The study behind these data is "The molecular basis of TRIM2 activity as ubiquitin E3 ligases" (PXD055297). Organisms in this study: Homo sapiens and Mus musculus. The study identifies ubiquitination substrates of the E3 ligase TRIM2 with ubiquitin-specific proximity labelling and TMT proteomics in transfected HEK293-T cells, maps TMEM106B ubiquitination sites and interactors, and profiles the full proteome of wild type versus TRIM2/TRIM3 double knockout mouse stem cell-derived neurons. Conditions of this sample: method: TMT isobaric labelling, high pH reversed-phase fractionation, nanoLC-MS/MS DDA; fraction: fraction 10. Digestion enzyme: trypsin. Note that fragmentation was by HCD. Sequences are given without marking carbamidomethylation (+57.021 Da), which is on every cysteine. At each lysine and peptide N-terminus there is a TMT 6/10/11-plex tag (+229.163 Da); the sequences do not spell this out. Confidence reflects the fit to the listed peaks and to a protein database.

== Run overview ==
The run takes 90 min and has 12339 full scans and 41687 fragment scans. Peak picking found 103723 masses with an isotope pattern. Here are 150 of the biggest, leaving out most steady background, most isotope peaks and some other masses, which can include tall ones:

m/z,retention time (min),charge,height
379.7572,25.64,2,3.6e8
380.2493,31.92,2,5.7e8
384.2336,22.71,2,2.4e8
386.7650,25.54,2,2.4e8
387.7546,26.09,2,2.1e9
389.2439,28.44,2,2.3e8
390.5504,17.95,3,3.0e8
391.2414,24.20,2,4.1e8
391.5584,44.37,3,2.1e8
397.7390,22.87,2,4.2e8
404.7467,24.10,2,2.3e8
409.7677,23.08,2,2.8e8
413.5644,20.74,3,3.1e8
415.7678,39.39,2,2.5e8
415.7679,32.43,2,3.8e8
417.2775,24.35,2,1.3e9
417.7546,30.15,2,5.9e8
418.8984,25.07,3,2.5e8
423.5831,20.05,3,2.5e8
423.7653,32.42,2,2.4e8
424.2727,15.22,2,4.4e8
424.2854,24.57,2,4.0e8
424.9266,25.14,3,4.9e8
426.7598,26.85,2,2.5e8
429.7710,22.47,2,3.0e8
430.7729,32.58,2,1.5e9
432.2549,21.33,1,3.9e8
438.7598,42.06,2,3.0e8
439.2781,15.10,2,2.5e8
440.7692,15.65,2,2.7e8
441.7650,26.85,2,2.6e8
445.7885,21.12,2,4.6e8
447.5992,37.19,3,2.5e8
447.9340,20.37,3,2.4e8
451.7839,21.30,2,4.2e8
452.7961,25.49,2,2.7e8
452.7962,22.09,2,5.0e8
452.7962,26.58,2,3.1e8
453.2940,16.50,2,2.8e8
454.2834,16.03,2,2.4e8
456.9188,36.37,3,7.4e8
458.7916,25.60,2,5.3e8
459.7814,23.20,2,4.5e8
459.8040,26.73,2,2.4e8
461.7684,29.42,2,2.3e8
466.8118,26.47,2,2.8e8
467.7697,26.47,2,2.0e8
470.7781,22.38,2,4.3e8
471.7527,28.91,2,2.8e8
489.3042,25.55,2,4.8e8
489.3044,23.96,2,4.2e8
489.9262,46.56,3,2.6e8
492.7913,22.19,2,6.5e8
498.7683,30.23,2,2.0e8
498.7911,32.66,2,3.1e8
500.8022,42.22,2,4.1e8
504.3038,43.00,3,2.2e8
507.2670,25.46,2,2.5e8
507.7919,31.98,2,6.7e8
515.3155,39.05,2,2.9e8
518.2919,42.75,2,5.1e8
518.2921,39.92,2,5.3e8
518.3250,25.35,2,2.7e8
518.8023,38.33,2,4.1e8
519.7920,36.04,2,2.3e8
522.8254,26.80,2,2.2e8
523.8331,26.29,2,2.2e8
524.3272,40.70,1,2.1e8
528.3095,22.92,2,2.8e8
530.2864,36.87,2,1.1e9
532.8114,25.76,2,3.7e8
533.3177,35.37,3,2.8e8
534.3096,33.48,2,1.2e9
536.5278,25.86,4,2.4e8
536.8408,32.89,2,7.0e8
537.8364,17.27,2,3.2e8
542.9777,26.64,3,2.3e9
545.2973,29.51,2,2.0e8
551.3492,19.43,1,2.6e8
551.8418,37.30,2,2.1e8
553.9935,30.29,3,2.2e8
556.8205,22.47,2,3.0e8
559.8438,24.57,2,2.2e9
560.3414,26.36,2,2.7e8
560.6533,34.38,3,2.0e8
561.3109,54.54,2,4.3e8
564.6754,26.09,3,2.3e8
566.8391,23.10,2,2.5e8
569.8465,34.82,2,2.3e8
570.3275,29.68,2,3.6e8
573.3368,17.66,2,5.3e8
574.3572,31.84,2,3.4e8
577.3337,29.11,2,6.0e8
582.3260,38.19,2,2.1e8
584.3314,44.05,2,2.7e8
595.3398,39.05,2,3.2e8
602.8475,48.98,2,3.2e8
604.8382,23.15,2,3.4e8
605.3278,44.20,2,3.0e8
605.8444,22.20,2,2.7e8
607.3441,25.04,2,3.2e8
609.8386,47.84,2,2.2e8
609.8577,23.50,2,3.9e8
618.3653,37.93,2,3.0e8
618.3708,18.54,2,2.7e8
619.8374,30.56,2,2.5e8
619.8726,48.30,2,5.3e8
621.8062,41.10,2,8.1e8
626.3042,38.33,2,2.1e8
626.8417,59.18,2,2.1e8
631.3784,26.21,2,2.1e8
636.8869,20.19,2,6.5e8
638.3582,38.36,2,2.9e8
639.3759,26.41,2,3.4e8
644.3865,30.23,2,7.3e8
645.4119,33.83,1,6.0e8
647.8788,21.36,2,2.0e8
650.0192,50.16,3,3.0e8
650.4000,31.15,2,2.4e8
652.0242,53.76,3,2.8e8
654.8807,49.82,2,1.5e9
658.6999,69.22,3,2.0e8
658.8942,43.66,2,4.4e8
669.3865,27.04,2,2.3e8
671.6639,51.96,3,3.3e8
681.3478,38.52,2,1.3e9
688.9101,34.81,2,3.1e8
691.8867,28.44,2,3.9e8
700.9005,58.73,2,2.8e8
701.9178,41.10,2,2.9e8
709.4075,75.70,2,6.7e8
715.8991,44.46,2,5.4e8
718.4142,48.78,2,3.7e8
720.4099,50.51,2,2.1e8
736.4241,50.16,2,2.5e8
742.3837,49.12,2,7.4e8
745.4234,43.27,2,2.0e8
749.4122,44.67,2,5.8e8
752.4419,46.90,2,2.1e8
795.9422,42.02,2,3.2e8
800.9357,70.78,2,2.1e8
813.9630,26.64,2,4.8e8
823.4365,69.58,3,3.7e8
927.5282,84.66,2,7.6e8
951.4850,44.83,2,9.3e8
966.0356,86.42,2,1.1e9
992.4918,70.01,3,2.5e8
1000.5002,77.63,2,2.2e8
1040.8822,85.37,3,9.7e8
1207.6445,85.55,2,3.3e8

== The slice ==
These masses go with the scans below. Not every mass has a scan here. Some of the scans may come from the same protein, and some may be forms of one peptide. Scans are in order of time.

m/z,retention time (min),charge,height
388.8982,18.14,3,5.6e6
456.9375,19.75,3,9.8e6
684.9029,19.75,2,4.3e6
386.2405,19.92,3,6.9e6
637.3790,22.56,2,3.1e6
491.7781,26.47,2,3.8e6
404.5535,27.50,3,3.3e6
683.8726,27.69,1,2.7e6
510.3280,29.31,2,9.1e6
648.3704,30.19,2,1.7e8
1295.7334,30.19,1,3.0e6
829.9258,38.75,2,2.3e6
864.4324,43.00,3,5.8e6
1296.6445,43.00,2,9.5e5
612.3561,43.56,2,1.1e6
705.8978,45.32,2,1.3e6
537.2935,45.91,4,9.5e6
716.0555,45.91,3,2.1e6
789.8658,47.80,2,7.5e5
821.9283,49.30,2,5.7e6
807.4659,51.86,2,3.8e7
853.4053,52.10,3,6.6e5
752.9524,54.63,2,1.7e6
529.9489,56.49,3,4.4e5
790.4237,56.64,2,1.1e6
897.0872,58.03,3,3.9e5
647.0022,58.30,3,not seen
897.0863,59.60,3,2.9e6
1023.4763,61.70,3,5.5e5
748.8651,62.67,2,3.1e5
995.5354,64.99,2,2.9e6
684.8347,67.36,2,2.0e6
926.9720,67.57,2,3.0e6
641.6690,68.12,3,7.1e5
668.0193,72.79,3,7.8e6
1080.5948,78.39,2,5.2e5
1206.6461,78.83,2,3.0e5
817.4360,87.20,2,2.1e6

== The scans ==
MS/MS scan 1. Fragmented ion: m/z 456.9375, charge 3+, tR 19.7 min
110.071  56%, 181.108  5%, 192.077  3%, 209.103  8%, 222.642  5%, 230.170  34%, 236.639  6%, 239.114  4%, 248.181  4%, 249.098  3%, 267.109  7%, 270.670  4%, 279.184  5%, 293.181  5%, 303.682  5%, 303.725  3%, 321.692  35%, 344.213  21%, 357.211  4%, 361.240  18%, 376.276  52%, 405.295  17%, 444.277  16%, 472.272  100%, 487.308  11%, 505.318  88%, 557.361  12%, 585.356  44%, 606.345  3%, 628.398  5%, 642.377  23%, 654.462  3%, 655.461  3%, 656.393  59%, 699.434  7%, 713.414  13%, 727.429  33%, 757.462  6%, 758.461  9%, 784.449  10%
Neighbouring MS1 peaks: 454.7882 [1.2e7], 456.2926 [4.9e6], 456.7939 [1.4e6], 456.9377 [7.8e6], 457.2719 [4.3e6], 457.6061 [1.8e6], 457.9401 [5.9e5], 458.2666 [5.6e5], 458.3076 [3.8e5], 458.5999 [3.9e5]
Candidates, best first: {"NQIAAHEK": "99%"}
Identified fragments:
- 110.071: imm. H
- 181.108: int AH-CO
- 209.103: int AH
- 230.170: intact tag
- 239.114: int HE-CO
- 249.098: int HE-H2O
- 267.109: int HE
- 321.692: y3 2+
- 344.213: b1
- 357.211: y4 2+
- 376.276: y1
- 444.277: a2
- 472.272: b2
- 487.308: y2-H2O
- 505.318: y2
- 557.361: a3
- 585.356: b3
- 628.398: a4
- 642.377: y3
- 656.393: b4
- 699.434: a5
- 713.414: y4
- 727.429: b5
- 784.449: y5

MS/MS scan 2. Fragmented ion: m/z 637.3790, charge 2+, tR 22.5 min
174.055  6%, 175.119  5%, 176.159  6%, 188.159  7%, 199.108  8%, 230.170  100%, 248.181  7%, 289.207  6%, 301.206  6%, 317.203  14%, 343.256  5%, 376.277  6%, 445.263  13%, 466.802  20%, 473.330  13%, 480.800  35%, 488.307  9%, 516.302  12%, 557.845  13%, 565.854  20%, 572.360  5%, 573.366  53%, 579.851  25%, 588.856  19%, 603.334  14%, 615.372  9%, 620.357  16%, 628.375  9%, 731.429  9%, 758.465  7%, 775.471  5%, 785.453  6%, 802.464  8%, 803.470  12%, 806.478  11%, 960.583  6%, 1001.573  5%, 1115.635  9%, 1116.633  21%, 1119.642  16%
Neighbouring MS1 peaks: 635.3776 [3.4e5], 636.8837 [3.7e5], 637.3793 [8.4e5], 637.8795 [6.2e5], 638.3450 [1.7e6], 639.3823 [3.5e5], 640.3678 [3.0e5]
Candidates, best first: {"SQASKPTP": "99%"}
Identified fragments:
- 199.108: y2-H2O
- 230.170: intact tag
- 289.207: a1
- 317.203: b1
- 445.263: b2
- 480.800: b5 2+
- 488.307: a3
- 516.302: b3
- 579.851: b7 2+
- 603.334: b4
- 628.375: precursor-H2O 2+
- 758.465: y5

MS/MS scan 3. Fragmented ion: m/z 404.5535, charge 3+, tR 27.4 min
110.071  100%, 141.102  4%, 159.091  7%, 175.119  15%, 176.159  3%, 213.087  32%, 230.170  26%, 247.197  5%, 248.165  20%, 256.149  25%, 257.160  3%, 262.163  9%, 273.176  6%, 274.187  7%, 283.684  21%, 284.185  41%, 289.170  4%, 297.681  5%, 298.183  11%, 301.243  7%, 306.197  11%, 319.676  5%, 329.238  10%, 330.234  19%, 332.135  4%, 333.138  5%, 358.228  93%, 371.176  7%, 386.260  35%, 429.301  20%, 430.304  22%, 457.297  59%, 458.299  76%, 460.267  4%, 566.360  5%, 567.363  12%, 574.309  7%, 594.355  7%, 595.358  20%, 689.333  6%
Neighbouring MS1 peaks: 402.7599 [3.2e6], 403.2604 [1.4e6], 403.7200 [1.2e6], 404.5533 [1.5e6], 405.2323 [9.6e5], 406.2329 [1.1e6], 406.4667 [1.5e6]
Candidates, best first: {"VGHDNWVR": "99%"}
Identified fragments:
- 110.071: imm. H
- 159.091: imm. W
- 175.119: y1
- 230.170: intact tag
- 257.160: y2-NH3
- 262.163: b3 2+
- 274.187: y2
- 301.243: a1
- 319.676: b4 2+
- 329.238: b1
- 386.260: b2
- 460.267: y3
- 574.309: y4
- 689.333: y5

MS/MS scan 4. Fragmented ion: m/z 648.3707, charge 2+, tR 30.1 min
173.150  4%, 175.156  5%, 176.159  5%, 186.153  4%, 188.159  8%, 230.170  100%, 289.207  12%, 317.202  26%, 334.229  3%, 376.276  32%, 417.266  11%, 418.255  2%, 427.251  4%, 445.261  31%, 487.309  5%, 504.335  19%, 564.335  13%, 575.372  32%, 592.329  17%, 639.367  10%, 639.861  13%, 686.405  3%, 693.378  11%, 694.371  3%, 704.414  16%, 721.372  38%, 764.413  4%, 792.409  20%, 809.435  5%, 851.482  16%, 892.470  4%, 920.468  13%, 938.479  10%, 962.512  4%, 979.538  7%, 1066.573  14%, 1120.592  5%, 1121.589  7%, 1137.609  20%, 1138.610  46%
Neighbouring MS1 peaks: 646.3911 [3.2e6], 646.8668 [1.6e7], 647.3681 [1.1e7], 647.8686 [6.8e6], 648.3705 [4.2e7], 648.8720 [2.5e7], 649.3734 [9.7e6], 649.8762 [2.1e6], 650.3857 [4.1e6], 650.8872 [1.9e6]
Candidates, best first: {"SQFEAQK": "99%"}
Identified fragments:
- 230.170: intact tag
- 289.207: a1
- 317.202: b1
- 376.276: y1
- 417.266: a2
- 427.251: b2-H2O
- 445.261: b2
- 487.309: y2-NH3
- 504.335: y2
- 564.335: a3
- 575.372: y3
- 592.329: b3
- 639.367: precursor-H2O 2+
- 639.861: precursor-NH3 2+
- 686.405: y4-H2O
- 693.378: a4
- 704.414: y4
- 721.372: b4
- 764.413: a5
- 792.409: b5
- 851.482: y5
- 892.470: a6
- 920.468: b6
- 962.512: y6-NH3
- 979.538: y6

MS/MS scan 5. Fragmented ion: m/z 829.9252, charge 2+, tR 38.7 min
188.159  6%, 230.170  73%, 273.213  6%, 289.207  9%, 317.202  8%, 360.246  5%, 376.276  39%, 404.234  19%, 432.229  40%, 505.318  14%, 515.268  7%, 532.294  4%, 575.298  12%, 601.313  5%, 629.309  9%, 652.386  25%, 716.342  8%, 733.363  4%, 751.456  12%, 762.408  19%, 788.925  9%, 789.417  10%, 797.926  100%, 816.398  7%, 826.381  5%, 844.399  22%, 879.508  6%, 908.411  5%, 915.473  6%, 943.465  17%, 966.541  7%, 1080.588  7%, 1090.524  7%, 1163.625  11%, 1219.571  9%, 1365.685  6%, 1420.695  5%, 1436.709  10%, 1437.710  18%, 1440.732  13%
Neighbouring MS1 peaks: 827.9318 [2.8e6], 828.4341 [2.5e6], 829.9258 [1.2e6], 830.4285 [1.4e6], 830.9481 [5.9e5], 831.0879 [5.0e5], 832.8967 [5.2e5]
Candidates, best first: {"SDM(ox)NSQVFEK": "99%"}
Identified fragments:
- 230.170: intact tag
- 289.207: a1
- 317.202: b1
- 376.276: y1
- 404.234: a2
- 432.229: b2
- 505.318: y2
- 515.268: b3-CH4SO
- 629.309: b4-CH4SO
- 652.386: y3
- 716.342: b5-CH4SO
- 751.456: y4
- 797.926: precursor-CH4SO 2+
- 844.399: b6-CH4SO
- 879.508: y5
- 943.465: b7-CH4SO
- 966.541: y6
- 1080.588: y7
- 1163.625: y8-CH4SO
- 1219.571: b9-CH4SO

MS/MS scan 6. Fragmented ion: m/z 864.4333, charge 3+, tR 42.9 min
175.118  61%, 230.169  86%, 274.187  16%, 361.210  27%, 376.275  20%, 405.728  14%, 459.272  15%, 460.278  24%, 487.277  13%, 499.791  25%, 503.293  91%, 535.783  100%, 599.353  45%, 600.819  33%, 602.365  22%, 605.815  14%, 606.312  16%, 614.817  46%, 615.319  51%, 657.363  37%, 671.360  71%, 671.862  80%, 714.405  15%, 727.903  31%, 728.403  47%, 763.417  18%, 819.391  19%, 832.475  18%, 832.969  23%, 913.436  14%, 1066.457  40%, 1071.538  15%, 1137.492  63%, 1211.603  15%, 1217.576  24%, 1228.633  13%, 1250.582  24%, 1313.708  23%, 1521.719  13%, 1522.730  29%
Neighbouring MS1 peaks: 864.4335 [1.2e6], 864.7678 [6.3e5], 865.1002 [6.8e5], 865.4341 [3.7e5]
Candidates, best first: {"MVRPNQDGTLIASCSNDQTVR": "99%"}
Identified fragments:
- 175.118: y1
- 230.169: intact tag
- 274.187: y2
- 361.210: b1
- 405.728: b5-NH3 2+
- 460.278: b2
- 503.293: y4
- 535.783: b7 2+
- 599.353: b3-NH3
- 605.815: b9-H2O 2+
- 606.312: b9-H2O 2+ M+1
- 614.817: b9 2+
- 615.319: b9 2+ M+1
- 671.360: b10 2+
- 671.862: b10 2+ M+1
- 727.903: b11 2+
- 728.403: b11 2+ M+1
- 763.417: b12 2+
- 819.391: y7
- 1066.457: y9
- 1137.492: y10
- 1211.603: b9-NH3
- 1228.633: b9
- 1250.582: y11
- 1521.719: y14

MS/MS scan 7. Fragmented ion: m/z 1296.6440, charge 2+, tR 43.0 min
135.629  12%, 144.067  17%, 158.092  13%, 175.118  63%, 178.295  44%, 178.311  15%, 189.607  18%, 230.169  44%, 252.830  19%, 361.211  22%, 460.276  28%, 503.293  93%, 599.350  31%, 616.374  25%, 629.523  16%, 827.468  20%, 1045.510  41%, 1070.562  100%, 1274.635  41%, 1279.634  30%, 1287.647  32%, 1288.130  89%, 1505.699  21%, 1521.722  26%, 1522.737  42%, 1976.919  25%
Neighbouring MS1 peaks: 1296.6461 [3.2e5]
Candidates, best first: {"MVRPNQDGTLIASCSNDQTVR selected as M+1": "90%"}
Identified fragments:
- 158.092: y1-NH3
- 175.118: y1
- 230.169: intact tag
- 361.211: b1
- 460.276: b2
- 503.293: y4
- 599.350: b3-NH3
- 616.374: b3
- 827.468: b5
- 1070.562: b7
- 1287.647: precursor-NH3 2+
- 1521.722: y14
- 1522.737: y14 M+1

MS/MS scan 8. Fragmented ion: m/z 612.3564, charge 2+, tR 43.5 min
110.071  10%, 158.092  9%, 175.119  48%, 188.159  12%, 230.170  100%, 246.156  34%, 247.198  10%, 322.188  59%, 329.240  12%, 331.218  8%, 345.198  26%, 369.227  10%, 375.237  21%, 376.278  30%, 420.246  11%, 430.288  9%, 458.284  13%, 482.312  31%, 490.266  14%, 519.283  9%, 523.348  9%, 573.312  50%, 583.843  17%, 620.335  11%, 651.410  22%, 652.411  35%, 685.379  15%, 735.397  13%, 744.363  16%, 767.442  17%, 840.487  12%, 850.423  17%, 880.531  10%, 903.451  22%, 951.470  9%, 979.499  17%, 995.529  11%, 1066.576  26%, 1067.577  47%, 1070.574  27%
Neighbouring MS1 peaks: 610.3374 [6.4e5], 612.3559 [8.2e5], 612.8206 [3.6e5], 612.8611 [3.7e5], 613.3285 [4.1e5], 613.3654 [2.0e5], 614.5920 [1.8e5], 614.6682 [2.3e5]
Candidates, best first: {"VEDGAFK": "98%"}
Identified fragments:
- 230.170: intact tag
- 329.240: b1
- 376.278: y1
- 430.288: a2
- 458.284: b2
- 523.348: y2
- 573.312: b3
- 651.410: y4

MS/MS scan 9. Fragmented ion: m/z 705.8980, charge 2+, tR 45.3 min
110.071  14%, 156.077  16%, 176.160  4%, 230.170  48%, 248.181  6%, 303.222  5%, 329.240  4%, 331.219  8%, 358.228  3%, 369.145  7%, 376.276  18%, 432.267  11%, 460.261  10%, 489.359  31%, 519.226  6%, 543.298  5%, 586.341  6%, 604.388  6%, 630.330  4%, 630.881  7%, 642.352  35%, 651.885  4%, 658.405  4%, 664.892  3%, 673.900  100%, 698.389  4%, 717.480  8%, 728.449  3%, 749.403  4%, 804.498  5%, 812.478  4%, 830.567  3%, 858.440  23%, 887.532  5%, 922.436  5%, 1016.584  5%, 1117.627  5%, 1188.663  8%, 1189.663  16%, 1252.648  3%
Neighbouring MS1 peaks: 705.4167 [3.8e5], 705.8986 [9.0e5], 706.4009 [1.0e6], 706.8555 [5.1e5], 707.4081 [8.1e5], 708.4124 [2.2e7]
Candidates, best first: {"TEM(ox)SLDLK": "99%"}
Identified fragments:
- 230.170: intact tag
- 303.222: a1
- 331.219: b1
- 376.276: y1
- 432.267: a2
- 460.261: b2
- 489.359: y2
- 543.298: b3-CH4SO
- 604.388: y3
- 630.330: b4-CH4SO
- 673.900: precursor-CH4SO 2+
- 717.480: y4
- 804.498: y5
- 858.440: b6-CH4SO
- 922.436: b6
- 1016.584: y7-CH4SO

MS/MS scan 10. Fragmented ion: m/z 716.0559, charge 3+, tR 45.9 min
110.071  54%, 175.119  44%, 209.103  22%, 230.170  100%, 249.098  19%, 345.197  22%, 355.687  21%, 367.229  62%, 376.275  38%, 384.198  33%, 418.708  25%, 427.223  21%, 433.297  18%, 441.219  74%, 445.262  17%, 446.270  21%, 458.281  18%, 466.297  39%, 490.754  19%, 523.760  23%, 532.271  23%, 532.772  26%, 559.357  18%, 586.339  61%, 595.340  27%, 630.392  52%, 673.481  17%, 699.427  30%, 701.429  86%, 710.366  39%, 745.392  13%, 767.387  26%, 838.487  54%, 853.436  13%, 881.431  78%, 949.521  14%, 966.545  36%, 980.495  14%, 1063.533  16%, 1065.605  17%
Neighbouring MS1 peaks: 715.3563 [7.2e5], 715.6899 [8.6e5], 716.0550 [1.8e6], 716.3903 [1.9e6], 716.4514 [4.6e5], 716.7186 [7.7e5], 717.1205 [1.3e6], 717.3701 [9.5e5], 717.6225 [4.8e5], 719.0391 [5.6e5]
Candidates, best first: {"HVEDGNVTVQHAALSALR": "99%"}
Identified fragments:
- 110.071: imm. H
- 175.119: y1
- 209.103: int HA
- 230.170: intact tag
- 355.687: b4 2+
- 367.229: b1
- 384.198: b5 2+
- 441.219: b6 2+
- 446.270: y4
- 466.297: b2
- 490.754: b7 2+
- 532.271: b8-H2O 2+
- 532.772: b8-H2O 2+ M+1
- 559.357: y5
- 595.340: b3
- 630.392: y6
- 701.429: y7
- 710.366: b4
- 767.387: b5
- 838.487: y8
- 853.436: a6
- 881.431: b6
- 949.521: y9-NH3
- 966.545: y9
- 980.495: b7
- 1063.533: b8-H2O
- 1065.605: y10

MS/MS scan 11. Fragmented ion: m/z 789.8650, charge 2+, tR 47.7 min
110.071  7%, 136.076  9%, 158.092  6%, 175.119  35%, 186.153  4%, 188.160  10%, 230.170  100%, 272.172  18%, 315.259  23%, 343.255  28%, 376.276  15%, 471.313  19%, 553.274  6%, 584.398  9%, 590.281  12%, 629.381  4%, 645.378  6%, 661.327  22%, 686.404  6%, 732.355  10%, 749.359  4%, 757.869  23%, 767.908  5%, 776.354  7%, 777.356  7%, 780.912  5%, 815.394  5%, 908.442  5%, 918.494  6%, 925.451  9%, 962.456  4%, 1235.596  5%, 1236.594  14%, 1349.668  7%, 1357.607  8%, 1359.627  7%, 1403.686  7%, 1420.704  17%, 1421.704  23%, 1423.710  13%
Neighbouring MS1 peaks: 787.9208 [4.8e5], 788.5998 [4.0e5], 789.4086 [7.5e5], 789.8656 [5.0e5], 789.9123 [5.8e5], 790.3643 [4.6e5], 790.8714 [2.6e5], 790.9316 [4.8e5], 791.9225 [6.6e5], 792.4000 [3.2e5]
Candidates, best first: {"MNDAAM(ox)FYTNR": "99%"}
Identified fragments:
- 136.076: imm. Y
- 158.092: y1-NH3
- 175.119: y1
- 230.170: intact tag
- 553.274: y4
- 590.281: b3
- 732.355: b5
- 757.869: precursor-CH4SO 2+
- 815.394: b6-CH4SO
- 925.451: y8-CH4SO
- 962.456: b7-CH4SO

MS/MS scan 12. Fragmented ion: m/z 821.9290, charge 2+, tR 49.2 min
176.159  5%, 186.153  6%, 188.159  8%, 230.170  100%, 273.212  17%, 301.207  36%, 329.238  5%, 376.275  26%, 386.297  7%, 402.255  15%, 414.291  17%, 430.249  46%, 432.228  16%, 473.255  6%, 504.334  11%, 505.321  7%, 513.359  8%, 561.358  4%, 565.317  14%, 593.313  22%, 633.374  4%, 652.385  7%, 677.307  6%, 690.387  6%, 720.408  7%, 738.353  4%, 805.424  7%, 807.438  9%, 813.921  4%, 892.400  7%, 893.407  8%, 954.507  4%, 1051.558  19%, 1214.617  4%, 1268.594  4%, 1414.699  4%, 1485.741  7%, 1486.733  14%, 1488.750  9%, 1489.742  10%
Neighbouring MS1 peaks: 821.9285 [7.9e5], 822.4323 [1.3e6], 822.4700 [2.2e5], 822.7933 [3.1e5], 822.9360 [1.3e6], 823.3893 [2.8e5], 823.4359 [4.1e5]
Relative to scan 5, the neutral mass is about 15.99 Da lighter. The peaks in common include scan 5's b2, y1, y2 and y3.
Candidates, best first: {"SDMNSQVFEK": "90%"}
Identified fragments:
- 230.170: intact tag
- 376.275: y1
- 432.228: b2
- 505.321: y2
- 652.385: y3
- 677.307: b4
- 892.400: b6

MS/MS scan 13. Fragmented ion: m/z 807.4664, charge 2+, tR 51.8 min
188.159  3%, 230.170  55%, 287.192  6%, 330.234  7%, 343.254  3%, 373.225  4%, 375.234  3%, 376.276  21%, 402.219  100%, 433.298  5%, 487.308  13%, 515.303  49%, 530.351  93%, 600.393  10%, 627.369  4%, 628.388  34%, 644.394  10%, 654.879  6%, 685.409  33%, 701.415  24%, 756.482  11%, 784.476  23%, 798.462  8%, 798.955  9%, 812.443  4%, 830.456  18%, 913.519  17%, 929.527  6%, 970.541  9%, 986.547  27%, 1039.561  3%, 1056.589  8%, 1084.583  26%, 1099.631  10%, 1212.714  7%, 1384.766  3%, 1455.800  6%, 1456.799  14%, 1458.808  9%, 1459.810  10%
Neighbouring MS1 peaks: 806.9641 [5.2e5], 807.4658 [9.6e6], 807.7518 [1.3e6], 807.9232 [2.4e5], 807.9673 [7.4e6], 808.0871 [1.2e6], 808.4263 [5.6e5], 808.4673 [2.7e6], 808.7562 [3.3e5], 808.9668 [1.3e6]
Candidates, best first: {"GDIIGVEGNPGK": "99%"}
Identified fragments:
- 230.170: intact tag
- 287.192: b1
- 376.276: y1
- 402.219: b2
- 433.298: y2
- 487.308: a3
- 515.303: b3
- 530.351: y3
- 600.393: a4
- 627.369: y4-NH3
- 628.388: b4
- 644.394: y4
- 685.409: b5
- 701.415: y5
- 756.482: a6
- 784.476: b6
- 798.462: precursor-H2O 2+
- 798.955: precursor-NH3 2+
- 812.443: y6-H2O
- 830.456: y6
- 913.519: b7
- 929.527: y7
- 970.541: b8
- 986.547: y8
- 1056.589: a9
- 1084.583: b9
- 1099.631: y9
- 1212.714: y10

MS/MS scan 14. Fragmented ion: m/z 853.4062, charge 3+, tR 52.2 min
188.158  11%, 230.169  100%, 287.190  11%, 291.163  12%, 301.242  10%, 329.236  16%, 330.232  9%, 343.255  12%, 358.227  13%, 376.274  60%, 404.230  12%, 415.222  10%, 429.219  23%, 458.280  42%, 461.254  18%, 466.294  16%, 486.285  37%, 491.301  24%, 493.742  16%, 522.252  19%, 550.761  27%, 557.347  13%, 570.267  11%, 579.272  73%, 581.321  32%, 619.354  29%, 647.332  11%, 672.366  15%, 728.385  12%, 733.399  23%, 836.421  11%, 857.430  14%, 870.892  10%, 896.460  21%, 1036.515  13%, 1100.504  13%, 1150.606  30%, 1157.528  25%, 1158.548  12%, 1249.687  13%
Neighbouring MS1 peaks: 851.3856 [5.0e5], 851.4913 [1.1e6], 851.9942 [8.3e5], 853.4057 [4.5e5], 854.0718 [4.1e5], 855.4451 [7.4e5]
Candidates, best first: {"VHDFEEGGGVAM(ox)GMYNQDK": "95%"}
Identified fragments:
- 230.169: intact tag
- 291.163: b3 2+
- 301.242: a1
- 329.236: b1
- 376.274: y1
- 429.219: b5 2+
- 466.294: b2
- 491.301: y2
- 493.742: b6 2+
- 522.252: b7 2+
- 550.761: b8 2+
- 570.267: b9-H2O 2+
- 579.272: b9 2+
- 581.321: b3
- 619.354: y3
- 728.385: b4
- 733.399: y4
- 857.430: b5
- 896.460: y5
- 1100.504: b8
- 1157.528: b9

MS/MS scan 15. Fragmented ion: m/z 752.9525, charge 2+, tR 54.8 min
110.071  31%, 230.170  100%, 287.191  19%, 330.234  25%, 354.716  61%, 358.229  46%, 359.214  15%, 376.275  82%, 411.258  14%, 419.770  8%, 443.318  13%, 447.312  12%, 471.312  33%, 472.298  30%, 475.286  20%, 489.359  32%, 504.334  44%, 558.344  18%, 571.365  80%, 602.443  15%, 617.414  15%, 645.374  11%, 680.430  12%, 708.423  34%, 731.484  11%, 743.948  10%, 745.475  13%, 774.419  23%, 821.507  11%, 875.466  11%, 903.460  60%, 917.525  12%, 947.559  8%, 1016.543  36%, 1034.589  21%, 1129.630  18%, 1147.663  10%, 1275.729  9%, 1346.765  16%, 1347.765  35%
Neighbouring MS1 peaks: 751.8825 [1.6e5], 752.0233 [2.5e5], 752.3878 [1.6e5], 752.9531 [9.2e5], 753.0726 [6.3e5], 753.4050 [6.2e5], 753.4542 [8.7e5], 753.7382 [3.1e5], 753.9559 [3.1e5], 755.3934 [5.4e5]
Candidates, best first: {"GAISSEEIIK": "99%"}
Identified fragments:
- 230.170: intact tag
- 287.191: b1
- 330.234: a2
- 358.229: b2
- 376.275: y1
- 443.318: a3
- 471.312: b3
- 489.359: y2
- 558.344: b4
- 602.443: y3
- 645.374: b5
- 731.484: y4
- 743.948: precursor-H2O 2+
- 774.419: b6
- 875.466: a7
- 903.460: b7
- 947.559: y6
- 1016.543: b8
- 1034.589: y7
- 1129.630: b9

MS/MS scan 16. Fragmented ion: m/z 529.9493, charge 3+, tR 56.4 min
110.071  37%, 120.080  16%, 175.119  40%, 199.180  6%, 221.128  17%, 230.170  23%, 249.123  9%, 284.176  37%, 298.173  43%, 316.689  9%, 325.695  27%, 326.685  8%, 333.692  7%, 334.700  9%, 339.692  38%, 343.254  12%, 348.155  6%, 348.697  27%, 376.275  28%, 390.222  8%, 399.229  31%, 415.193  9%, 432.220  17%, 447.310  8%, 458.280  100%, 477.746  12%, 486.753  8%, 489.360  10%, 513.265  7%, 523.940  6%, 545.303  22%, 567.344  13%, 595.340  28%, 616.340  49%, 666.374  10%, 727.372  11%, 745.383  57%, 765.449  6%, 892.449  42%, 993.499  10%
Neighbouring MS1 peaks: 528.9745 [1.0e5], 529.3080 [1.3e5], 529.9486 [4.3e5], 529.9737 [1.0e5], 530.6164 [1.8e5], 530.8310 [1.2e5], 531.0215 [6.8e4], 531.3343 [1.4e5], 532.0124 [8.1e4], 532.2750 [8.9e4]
Candidates, best first: {"LDHTFEALQER": "99%"}
Identified fragments:
- 110.071: imm. H
- 120.080: imm. F
- 175.119: y1
- 221.128: int TF-CO
- 230.170: intact tag
- 249.123: int TF
- 298.173: b3 2+
- 339.692: b4-H2O 2+
- 343.254: b1
- 348.155: int FEA
- 348.697: b4 2+
- 415.193: y3-NH3
- 432.220: y3
- 458.280: b2
- 477.746: b6-H2O 2+
- 486.753: b6 2+
- 513.265: b7-H2O 2+
- 523.940: precursor-H2O 3+
- 545.303: y4
- 567.344: a3
- 595.340: b3
- 616.340: y5
- 727.372: y6-H2O
- 745.383: y6
- 892.449: y7
- 993.499: y8

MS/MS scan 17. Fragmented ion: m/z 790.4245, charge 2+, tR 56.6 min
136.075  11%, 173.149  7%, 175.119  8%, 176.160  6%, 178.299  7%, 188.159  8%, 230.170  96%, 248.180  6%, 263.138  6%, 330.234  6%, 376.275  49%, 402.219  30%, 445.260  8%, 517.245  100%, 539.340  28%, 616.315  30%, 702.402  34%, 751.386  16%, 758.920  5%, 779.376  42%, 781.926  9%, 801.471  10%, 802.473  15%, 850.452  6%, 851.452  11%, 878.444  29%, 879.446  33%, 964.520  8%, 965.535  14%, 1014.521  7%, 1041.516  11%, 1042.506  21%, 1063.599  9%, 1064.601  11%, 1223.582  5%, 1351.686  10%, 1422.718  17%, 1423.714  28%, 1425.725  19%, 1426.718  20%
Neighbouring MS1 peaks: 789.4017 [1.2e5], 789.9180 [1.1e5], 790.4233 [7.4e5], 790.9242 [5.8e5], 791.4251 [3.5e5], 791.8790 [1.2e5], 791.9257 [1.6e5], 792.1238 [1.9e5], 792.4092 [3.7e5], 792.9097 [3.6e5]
Candidates, best first: {"GDDVYVYYK": "99%"}
Identified fragments:
- 136.075: imm. Y
- 230.170: intact tag
- 263.138: int VY
- 376.275: y1
- 402.219: b2
- 517.245: b3
- 539.340: y2
- 616.315: b4
- 702.402: y3
- 751.386: a5
- 779.376: b5
- 801.471: y4
- 850.452: a6
- 878.444: b6
- 1041.516: b7
- 1063.599: y6
- 1064.601: y6 M+1

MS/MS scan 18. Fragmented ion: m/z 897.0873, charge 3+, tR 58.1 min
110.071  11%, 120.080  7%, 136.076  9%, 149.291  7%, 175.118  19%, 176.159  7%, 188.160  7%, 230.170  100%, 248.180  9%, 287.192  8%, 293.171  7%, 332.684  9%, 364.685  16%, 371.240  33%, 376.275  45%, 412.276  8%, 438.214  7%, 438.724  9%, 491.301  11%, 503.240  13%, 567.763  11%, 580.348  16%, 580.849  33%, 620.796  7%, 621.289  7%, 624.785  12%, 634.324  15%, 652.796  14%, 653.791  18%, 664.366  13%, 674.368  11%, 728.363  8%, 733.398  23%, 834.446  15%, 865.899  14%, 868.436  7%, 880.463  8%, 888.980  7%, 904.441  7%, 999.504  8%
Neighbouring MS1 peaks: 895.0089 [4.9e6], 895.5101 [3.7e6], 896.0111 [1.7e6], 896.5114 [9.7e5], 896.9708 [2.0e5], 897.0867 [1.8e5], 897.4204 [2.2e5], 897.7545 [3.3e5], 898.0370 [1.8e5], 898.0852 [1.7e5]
Relative to scan 14, this peptide measures about 131.04 Da heavier. The peaks in common include that scan's y1, y2 and y4.
Candidates, best first: {"M(ox)VHDFEEGGGVAMGMYNQDK": "80%"}
Identified fragments:
- 110.071: imm. H
- 120.080: imm. F
- 136.076: imm. Y
- 230.170: intact tag
- 364.685: b4 2+
- 376.275: y1
- 412.276: b2-CH4SO
- 438.214: b5 2+
- 491.301: y2
- 652.796: b10 2+
- 728.363: b4
- 733.398: y4

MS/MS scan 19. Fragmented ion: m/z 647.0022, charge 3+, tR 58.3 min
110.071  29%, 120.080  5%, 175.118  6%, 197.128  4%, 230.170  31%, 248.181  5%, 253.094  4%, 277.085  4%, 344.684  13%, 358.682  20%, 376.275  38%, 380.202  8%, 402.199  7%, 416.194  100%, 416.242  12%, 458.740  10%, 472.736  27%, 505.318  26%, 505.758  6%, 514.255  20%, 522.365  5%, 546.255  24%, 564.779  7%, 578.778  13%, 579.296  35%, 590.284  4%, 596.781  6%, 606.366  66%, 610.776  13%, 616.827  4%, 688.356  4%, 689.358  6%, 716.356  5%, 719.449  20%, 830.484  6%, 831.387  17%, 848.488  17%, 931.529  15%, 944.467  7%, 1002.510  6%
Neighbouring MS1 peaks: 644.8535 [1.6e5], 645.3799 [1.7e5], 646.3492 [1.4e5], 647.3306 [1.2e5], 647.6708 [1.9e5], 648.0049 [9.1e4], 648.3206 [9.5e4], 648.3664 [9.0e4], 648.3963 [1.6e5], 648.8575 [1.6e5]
Candidates, best first: {"ADYHDLM(ox)EITEK": "99%"}
Identified fragments:
- 110.071: imm. H
- 230.170: intact tag
- 253.094: int HD
- 277.085: int M(ox)E
- 358.682: b4 2+
- 376.275: y1
- 416.194: b5 2+
- 472.736: b6 2+
- 505.318: y2
- 546.255: b7 2+
- 579.296: b3
- 606.366: y3
- 610.776: b8 2+
- 688.356: a4
- 716.356: b4
- 719.449: y4
- 830.484: y5-H2O
- 831.387: b5
- 848.488: y5
- 931.529: y6-CH4SO
- 944.467: b6

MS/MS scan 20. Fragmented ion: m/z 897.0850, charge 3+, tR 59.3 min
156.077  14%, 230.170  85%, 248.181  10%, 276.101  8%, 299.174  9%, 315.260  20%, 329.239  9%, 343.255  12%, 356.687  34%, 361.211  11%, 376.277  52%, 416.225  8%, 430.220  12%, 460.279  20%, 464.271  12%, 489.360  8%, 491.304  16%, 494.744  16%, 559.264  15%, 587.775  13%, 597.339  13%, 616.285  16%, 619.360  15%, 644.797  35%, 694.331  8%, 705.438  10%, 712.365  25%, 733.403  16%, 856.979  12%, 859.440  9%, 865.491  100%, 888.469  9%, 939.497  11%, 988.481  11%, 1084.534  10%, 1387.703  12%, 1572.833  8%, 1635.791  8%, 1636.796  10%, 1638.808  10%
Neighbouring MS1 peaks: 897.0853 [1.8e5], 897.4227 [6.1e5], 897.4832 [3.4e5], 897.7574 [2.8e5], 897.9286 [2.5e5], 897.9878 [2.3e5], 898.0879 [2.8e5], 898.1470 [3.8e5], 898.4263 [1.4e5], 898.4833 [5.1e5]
Relative to scan 14, this peptide measures about 131.04 Da heavier. Shared peaks include that scan's y1, y2, y3 and y4. Moved by the same mass, divided by the ion's charge: scan 14's b1 to 460.279 (b2 here), b2 to 597.339 (b3 here), b3 to 712.365 (b4 here), b3 2+ to 356.687 (b4 2+ here), b4 to 859.440 (b5 here).
Candidates, best first: {"MVHDFEEGGGVAM(ox)GMYNQDK": "95%"}
Identified fragments:
- 230.170: intact tag
- 276.101: int AM(ox)G
- 299.174: b3 2+
- 356.687: b4 2+
- 361.211: b1
- 376.277: y1
- 430.220: b5 2+
- 460.279: b2
- 491.304: y2
- 494.744: b6 2+
- 559.264: b7 2+
- 587.775: b8 2+
- 597.339: b3
- 616.285: b9 2+
- 619.360: y3
- 644.797: b10 2+
- 694.331: b11 2+
- 712.365: b4
- 733.403: y4
- 859.440: b5
- 988.481: b6
- 1084.534: y7

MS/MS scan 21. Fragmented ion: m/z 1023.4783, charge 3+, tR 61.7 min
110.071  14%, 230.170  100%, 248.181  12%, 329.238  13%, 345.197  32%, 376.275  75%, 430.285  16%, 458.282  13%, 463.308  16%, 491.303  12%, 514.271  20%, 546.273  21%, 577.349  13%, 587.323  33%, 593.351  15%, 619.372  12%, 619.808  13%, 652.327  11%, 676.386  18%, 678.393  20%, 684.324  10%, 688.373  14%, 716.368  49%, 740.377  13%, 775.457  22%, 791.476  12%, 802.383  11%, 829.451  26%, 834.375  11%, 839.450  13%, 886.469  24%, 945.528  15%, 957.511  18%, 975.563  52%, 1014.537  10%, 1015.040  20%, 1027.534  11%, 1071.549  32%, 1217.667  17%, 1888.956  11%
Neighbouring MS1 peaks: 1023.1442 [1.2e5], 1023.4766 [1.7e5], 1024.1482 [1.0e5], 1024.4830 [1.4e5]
Against scan 20, the neutral mass is about 379.18 Da heavier. Recurring here: that scan's y1, y2 and y3. Shifted by that mass, divided by the ion's charge: that scan's b1 to 740.377 (b4 here), b2 to 839.450 (b5 here), b4 2+ to 546.273 (b7 2+ here), b5 2+ to 619.808 (b8 2+ here), b6 2+ to 684.324 (b9 2+ here).
Candidates, best first: {"VTYM(ox)VHDFEEGGGVAM(ox)GMYNQDK": "55%", "VTYM(ox)VHDFEEGGGVAMGM(ox)YNQDK": "45%"}
Identified fragments under the best match:
- 110.071: imm. H
- 230.170: intact tag
- 329.238: b1
- 376.275: y1
- 430.285: b2
- 491.303: y2
- 546.273: b7 2+
- 593.351: b3
- 619.372: y3
- 619.808: b8 2+
- 676.386: b4-CH4SO
- 684.324: b9 2+
- 716.368: y4-NH3
- 740.377: b4
- 775.457: b5-CH4SO
- 834.375: b13 2+
- 839.450: b5
- 1027.534: b7-CH4SO
Likely interfering peptide: DLEELGANPSLTNSK/2 at m/z 1023.56, with b2 458.282, y2 463.308, y3 577.349, b3 587.323, y4 678.393, y5 791.476, b5 829.451, b6 886.469, b7 957.511, y7 975.563, b8 1071.549, y10 1217.667

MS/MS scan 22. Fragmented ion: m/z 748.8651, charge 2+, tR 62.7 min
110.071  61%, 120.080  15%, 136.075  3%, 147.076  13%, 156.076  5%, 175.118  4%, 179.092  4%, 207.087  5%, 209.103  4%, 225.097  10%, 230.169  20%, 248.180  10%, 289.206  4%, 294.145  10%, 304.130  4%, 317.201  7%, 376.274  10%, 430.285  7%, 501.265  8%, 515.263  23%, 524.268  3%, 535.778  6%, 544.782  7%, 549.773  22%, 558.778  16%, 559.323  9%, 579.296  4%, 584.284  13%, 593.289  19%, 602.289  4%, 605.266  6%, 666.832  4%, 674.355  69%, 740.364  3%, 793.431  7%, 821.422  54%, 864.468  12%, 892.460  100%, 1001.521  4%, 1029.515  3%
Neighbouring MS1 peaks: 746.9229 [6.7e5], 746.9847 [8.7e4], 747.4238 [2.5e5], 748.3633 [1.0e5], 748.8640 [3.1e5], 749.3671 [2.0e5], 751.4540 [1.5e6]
Candidates, best first: {"SIEDFAHSSFQ": "99%"}
Identified fragments:
- 110.071: imm. H
- 120.080: imm. F
- 147.076: y1
- 207.087: int HS-H2O
- 209.103: int AH
- 225.097: int HS
- 230.169: intact tag
- 289.206: a1
- 294.145: y2
- 317.201: b1
- 430.285: b2
- 515.263: b7 2+
- 549.773: b8-H2O 2+
- 558.778: b8 2+
- 559.323: b3
- 593.289: b9-H2O 2+
- 602.289: b9 2+
- 605.266: y5
- 674.355: b4
- 793.431: a5
- 821.422: b5
- 864.468: a6
- 892.460: b6
- 1001.521: a7
- 1029.515: b7

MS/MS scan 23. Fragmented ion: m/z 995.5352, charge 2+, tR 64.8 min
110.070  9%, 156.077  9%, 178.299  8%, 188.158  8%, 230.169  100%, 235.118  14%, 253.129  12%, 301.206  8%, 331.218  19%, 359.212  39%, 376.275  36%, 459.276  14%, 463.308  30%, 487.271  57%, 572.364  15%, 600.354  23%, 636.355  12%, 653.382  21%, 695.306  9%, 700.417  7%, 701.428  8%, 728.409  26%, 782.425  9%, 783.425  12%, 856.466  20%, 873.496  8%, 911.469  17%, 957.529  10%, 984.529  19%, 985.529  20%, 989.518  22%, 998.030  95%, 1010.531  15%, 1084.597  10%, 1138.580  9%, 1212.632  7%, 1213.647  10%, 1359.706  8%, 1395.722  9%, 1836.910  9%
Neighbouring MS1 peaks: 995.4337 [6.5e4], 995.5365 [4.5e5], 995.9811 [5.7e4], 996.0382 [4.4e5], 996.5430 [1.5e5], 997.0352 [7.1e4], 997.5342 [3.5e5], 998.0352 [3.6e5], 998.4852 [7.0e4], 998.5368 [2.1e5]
Candidates, best first: {"EQLQQQVEEWSK": "99%"}
Identified fragments:
- 230.169: intact tag
- 331.218: a1
- 359.212: b1
- 376.275: y1
- 459.276: a2
- 463.308: y2
- 487.271: b2
- 572.364: a3
- 600.354: b3
- 700.417: a4
- 728.409: b4
- 856.466: b5
- 984.529: b6
- 985.529: b6 M+1
- 989.518: y6-NH3
- 1212.632: b8

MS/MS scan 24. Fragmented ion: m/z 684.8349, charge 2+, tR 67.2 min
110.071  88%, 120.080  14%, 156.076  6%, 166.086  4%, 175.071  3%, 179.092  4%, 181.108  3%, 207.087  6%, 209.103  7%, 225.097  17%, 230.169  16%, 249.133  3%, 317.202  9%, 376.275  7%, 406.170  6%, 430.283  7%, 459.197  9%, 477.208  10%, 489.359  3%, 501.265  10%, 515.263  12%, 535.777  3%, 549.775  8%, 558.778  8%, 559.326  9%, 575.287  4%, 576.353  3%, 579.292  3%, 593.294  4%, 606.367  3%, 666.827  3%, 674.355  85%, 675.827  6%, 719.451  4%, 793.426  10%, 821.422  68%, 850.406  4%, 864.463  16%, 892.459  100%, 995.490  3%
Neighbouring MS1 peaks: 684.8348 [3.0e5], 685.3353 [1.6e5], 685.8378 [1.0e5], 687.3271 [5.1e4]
Relative to scan 22, the neutral mass is about 128.06 Da lighter. Recurring here: that scan's b1, b2, b3, b4, b5, b6, b7 2+ and b8 2+. Shifted by that mass: that scan's y2 to 166.086 (y1 here), y5 to 477.208 (y4 here).
Candidates, best first: {"SIEDFAHSSF": "99%"}
Identified fragments:
- 110.071: imm. H
- 120.080: imm. F
- 166.086: y1
- 175.071: int SS
- 181.108: int AH-CO
- 207.087: int HS-H2O
- 209.103: int AH
- 225.097: int HS
- 230.169: intact tag
- 317.202: b1
- 430.283: b2
- 459.197: y4-H2O
- 477.208: y4
- 515.263: b7 2+
- 549.775: b8-H2O 2+
- 558.778: b8 2+
- 559.326: b3
- 593.294: b9-H2O 2+
- 674.355: b4
- 675.827: precursor-H2O 2+
- 793.426: a5
- 821.422: b5
- 864.463: a6
- 892.459: b6

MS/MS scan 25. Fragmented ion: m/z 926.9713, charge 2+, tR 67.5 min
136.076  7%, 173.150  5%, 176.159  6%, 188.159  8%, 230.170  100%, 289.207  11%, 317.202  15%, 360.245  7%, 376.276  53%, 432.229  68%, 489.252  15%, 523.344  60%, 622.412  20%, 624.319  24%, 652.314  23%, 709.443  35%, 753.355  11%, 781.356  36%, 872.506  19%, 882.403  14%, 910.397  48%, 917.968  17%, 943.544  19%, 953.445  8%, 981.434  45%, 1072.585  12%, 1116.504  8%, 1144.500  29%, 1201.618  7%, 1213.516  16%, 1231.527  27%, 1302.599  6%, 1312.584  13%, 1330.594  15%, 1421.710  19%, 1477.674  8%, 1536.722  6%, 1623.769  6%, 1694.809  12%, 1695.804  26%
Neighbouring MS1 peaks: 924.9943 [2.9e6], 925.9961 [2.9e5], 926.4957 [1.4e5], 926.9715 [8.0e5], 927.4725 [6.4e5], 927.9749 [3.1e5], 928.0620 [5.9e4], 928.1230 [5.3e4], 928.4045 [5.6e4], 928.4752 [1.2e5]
Candidates, best first: {"SN(deam)GYEEAYSVFK": "99%"}
Identified fragments:
- 136.076: imm. Y
- 230.170: intact tag
- 289.207: a1
- 317.202: b1
- 376.276: y1
- 432.229: b2
- 489.252: b3
- 523.344: y2
- 622.412: y3
- 624.319: a4
- 652.314: b4
- 709.443: y4
- 753.355: a5
- 781.356: b5
- 872.506: y5
- 882.403: a6
- 910.397: b6
- 917.968: precursor-H2O 2+
- 943.544: y6
- 953.445: a7
- 981.434: b7
- 1072.585: y7
- 1116.504: a8
- 1144.500: b8
- 1201.618: y8
- 1213.516: b9-H2O
- 1231.527: b9
- 1302.599: a10
- 1312.584: b10-H2O
- 1330.594: b10
- 1421.710: y10
- 1477.674: b11

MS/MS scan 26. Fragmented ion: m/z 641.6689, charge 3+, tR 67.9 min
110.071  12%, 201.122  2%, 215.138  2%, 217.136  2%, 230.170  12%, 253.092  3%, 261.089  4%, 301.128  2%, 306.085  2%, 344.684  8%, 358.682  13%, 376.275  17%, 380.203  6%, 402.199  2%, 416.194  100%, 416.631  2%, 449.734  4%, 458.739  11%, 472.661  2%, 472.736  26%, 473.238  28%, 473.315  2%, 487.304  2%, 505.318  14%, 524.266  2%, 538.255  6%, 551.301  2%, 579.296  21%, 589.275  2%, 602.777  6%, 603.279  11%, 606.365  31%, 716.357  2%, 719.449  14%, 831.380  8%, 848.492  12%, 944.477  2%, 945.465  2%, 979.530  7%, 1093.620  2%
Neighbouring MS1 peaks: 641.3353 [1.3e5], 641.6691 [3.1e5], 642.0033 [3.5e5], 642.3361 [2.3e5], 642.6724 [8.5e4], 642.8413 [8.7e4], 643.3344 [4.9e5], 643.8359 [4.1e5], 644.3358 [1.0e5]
Relative to scan 19, this peptide measures about 16.00 Da lighter. Shared peaks include scan 19's b5, b5 2+, b6 2+, y1, y2, y3, y4 and y5. Moved by the same mass, divided by the ion's charge: that scan's b7 2+ to 538.255, b8 2+ to 602.777.
Candidates, best first: {"ADYHDLMEITEK": "99%"}
Identified fragments:
- 110.071: imm. H
- 215.138: int IT
- 230.170: intact tag
- 253.092: int HD
- 261.089: int ME
- 301.128: int YH
- 358.682: b4 2+
- 376.275: y1
- 416.194: b5 2+
- 472.736: b6 2+
- 473.238: b6 2+ M+1
- 487.304: y2-H2O
- 505.318: y2
- 538.255: b7 2+
- 551.301: a3
- 579.296: b3
- 602.777: b8 2+
- 606.365: y3
- 716.357: b4
- 719.449: y4
- 831.380: b5
- 848.492: y5
- 979.530: y6

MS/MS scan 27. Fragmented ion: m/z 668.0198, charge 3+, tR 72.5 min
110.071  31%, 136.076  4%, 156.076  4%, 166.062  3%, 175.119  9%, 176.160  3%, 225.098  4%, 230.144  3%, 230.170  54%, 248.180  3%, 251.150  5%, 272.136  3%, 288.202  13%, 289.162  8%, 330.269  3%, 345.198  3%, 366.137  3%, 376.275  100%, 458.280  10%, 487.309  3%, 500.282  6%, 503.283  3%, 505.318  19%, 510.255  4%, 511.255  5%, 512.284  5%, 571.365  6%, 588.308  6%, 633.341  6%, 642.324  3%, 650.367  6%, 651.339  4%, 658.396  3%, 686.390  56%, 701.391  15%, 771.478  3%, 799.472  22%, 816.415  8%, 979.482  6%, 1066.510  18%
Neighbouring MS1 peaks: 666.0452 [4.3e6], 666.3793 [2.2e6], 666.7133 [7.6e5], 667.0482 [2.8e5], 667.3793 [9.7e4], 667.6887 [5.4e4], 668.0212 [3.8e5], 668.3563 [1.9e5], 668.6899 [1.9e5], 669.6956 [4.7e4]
Candidates, best first: {"VELDLHSYDLGIENR": "99%"}
Identified fragments:
- 110.071: imm. H
- 136.076: imm. Y
- 175.119: y1
- 225.098: int HS
- 230.170: intact tag
- 251.150: int LH
- 272.136: y2-NH3
- 289.162: y2
- 458.280: b2
- 503.283: b7-H2O 2+
- 512.284: b7 2+
- 571.365: b3
- 588.308: y5
- 642.324: b9-H2O 2+
- 651.339: b9 2+
- 658.396: a4
- 686.390: b4
- 701.391: y6
- 771.478: a5
- 799.472: b5
- 816.415: y7
- 979.482: y8
- 1066.510: y9

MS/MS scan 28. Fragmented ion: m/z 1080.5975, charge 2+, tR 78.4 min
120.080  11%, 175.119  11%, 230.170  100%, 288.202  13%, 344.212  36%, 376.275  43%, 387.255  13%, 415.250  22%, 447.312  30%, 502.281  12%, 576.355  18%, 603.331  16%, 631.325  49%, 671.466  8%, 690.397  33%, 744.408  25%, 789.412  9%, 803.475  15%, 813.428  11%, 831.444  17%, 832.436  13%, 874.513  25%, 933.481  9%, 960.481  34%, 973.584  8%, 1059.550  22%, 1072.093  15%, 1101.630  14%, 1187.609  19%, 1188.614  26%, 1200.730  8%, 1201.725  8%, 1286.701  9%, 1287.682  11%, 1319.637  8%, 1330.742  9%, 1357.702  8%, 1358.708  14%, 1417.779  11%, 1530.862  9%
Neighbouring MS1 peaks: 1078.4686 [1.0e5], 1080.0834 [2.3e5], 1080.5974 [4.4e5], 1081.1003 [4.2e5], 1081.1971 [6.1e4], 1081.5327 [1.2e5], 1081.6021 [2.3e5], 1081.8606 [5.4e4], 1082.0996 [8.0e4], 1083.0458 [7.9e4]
Candidates, best first: {"NASELSEVQVALNEAK": "99%"}
Identified fragments:
- 230.170: intact tag
- 344.212: b1
- 376.275: y1
- 387.255: a2
- 415.250: b2
- 447.312: y2
- 502.281: b3
- 576.355: y3
- 603.331: a4
- 631.325: b4
- 690.397: y4
- 744.408: b5
- 803.475: y5
- 813.428: b6-H2O
- 831.444: b6
- 874.513: y6
- 960.481: b7
- 973.584: y7
- 1059.550: b8
- 1072.093: precursor-NH3 2+
- 1187.609: b9
- 1188.614: b9 M+1
- 1357.702: b11

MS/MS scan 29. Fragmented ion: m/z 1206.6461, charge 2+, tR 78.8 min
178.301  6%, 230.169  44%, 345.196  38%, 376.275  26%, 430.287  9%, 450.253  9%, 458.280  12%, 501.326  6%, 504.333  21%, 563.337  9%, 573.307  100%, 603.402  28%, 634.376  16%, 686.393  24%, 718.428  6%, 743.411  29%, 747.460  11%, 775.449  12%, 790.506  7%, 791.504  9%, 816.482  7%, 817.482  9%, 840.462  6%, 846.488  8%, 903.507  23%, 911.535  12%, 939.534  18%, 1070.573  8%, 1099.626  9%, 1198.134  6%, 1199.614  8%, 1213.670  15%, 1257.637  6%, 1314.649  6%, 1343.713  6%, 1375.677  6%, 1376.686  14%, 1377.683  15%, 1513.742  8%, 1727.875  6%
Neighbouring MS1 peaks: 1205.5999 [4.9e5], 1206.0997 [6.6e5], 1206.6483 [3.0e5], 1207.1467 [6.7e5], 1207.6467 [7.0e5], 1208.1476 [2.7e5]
Candidates, best first: {"DIDLGPVMEGGPVGAGDVQK": "99%"}
Identified fragments:
- 230.169: intact tag
- 345.196: b1
- 376.275: y1
- 430.287: a2
- 458.280: b2
- 504.333: y2
- 573.307: b3
- 603.402: y3
- 686.393: b4
- 718.428: y4
- 743.411: b5
- 775.449: y5
- 840.462: b6
- 846.488: y6
- 903.507: y7
- 911.535: a7
- 939.534: b7
- 1070.573: b8
- 1099.626: y9
- 1198.134: precursor-NH3 2+
- 1199.614: b9
- 1213.670: y11

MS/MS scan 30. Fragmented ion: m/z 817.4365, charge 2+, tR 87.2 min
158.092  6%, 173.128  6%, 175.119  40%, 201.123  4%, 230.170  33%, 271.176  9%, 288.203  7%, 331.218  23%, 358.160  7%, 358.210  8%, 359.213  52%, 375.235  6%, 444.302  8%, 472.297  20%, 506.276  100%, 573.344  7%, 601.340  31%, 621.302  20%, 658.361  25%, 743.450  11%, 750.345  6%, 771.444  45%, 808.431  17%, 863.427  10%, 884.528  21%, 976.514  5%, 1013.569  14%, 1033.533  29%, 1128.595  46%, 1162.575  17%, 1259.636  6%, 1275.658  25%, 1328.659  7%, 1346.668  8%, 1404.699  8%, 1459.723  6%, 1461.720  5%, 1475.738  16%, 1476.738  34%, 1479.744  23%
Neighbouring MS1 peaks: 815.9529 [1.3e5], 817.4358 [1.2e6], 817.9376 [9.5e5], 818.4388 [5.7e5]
Candidates, best first: {"ELEGLLEDMSIR": "99%"}
Identified fragments:
- 158.092: y1-NH3
- 173.128: int SI-CO
- 175.119: y1
- 201.123: int SI
- 230.170: intact tag
- 271.176: y2-NH3
- 288.203: y2
- 331.218: a1
- 358.160: int LED
- 358.210: y3-NH3
- 359.213: b1
- 375.235: y3
- 444.302: a2
- 472.297: b2
- 506.276: y4
- 573.344: a3
- 601.340: b3
- 621.302: y5
- 658.361: b4
- 743.450: a5
- 750.345: y6
- 771.444: b5
- 808.431: precursor-H2O 2+
- 863.427: y7
- 884.528: b6
- 976.514: y8
- 1013.569: b7
- 1033.533: y9
- 1128.595: b8
- 1162.575: y10
- 1259.636: b9
- 1275.658: y11
- 1328.659: b10-H2O
- 1346.668: b10

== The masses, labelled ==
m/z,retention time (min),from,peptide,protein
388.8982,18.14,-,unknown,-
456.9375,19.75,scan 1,NQIAAHEK,Mia3
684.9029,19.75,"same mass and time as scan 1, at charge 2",NQIAAHEK,Mia3
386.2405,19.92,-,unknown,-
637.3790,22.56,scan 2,SQASKPTP,Mia3
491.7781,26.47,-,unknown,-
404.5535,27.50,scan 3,VGHDNWVR,Pafah1b1
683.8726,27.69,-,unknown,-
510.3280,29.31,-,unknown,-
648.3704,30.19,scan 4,SQFEAQK,Idh1
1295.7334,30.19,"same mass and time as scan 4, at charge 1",SQFEAQK,Idh1
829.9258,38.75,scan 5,SDM(ox)NSQVFEK,Mia3
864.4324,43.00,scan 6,MVRPNQDGTLIASCSNDQTVR,Pafah1b1
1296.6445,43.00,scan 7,MVRPNQDGTLIASCSNDQTVR selected as M+1,Pafah1b1
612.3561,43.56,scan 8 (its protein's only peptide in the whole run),VEDGAFK,Tlr8 (rests on one peptide)
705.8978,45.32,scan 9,TEM(ox)SLDLK,Mia3
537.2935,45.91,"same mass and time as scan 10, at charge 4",HVEDGNVTVQHAALSALR,Rap1gds1
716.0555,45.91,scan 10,HVEDGNVTVQHAALSALR,Rap1gds1
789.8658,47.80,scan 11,MNDAAM(ox)FYTNR,Cap1
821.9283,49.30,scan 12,SDMNSQVFEK,Mia3
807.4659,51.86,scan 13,GDIIGVEGNPGK,Kars1
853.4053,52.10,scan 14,VHDFEEGGGVAM(ox)GMYNQDK,Idh1
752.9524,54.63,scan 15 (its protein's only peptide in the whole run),GAISSEEIIK,Med4 (rests on one peptide)
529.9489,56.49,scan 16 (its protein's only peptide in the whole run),LDHTFEALQER,Sos2 (rests on one peptide)
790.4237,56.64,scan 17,GDDVYVYYK,Mia3
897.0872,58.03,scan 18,M(ox)VHDFEEGGGVAMGMYNQDK (uncertain),"Idh1, if the peptide is right"
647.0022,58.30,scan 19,ADYHDLM(ox)EITEK,Kars1
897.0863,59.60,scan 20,MVHDFEEGGGVAM(ox)GMYNQDK,Idh1
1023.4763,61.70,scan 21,VTYM(ox)VHDFEEGGGVAM(ox)GMYNQDK (site uncertain),Idh1
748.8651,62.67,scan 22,SIEDFAHSSFQ,Idh1
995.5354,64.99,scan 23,EQLQQQVEEWSK,Mia3
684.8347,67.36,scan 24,SIEDFAHSSF,Idh1
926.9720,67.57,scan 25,SN(deam)GYEEAYSVFK,Pafah1b1
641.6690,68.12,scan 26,ADYHDLMEITEK,Kars1
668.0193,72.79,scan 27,VELDLHSYDLGIENR,Idh1
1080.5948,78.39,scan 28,NASELSEVQVALNEAK,Mia3
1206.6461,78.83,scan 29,DIDLGPVMEGGPVGAGDVQK,Mia3
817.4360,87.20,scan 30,ELEGLLEDMSIR,Mia3

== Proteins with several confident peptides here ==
- Scans 1, 2, 5, 9, 12, 17, 23, 28, 29 and 30: 9 peptides of Transport and Golgi organization protein 1 homolog (Mia3, Q8BI84). These scans cover residues 69-77, 271-278, 732-741, 928-939, 1135-1154, 1348-1363, 1388-1399, 1616-1623 and 1923-1930 of its 1930 residues.
- Scans 3, 6, 7 and 25: 3 peptides of Platelet-activating factor acetylhydrolase IB subunit beta (Pafah1b1, P63005). These scans cover residues 21-32, 239-259 and 335-342 of its 410 residues.
- Scans 4, 14, 20, 21, 22, 24 and 27: 7 peptides of Isocitrate dehydrogenase [NADP] cytoplasmic (Idh1, O88844). These scans cover residues 35-49, 165-198 and 237-243 of its 414 residues. Scan 18 may belong here too.
- Scans 13, 19 and 26: 2 peptides of Lysine--tRNA ligase (Kars1, Q99MN1). These scans cover residues 177-188 and 343-354 of its 595 residues.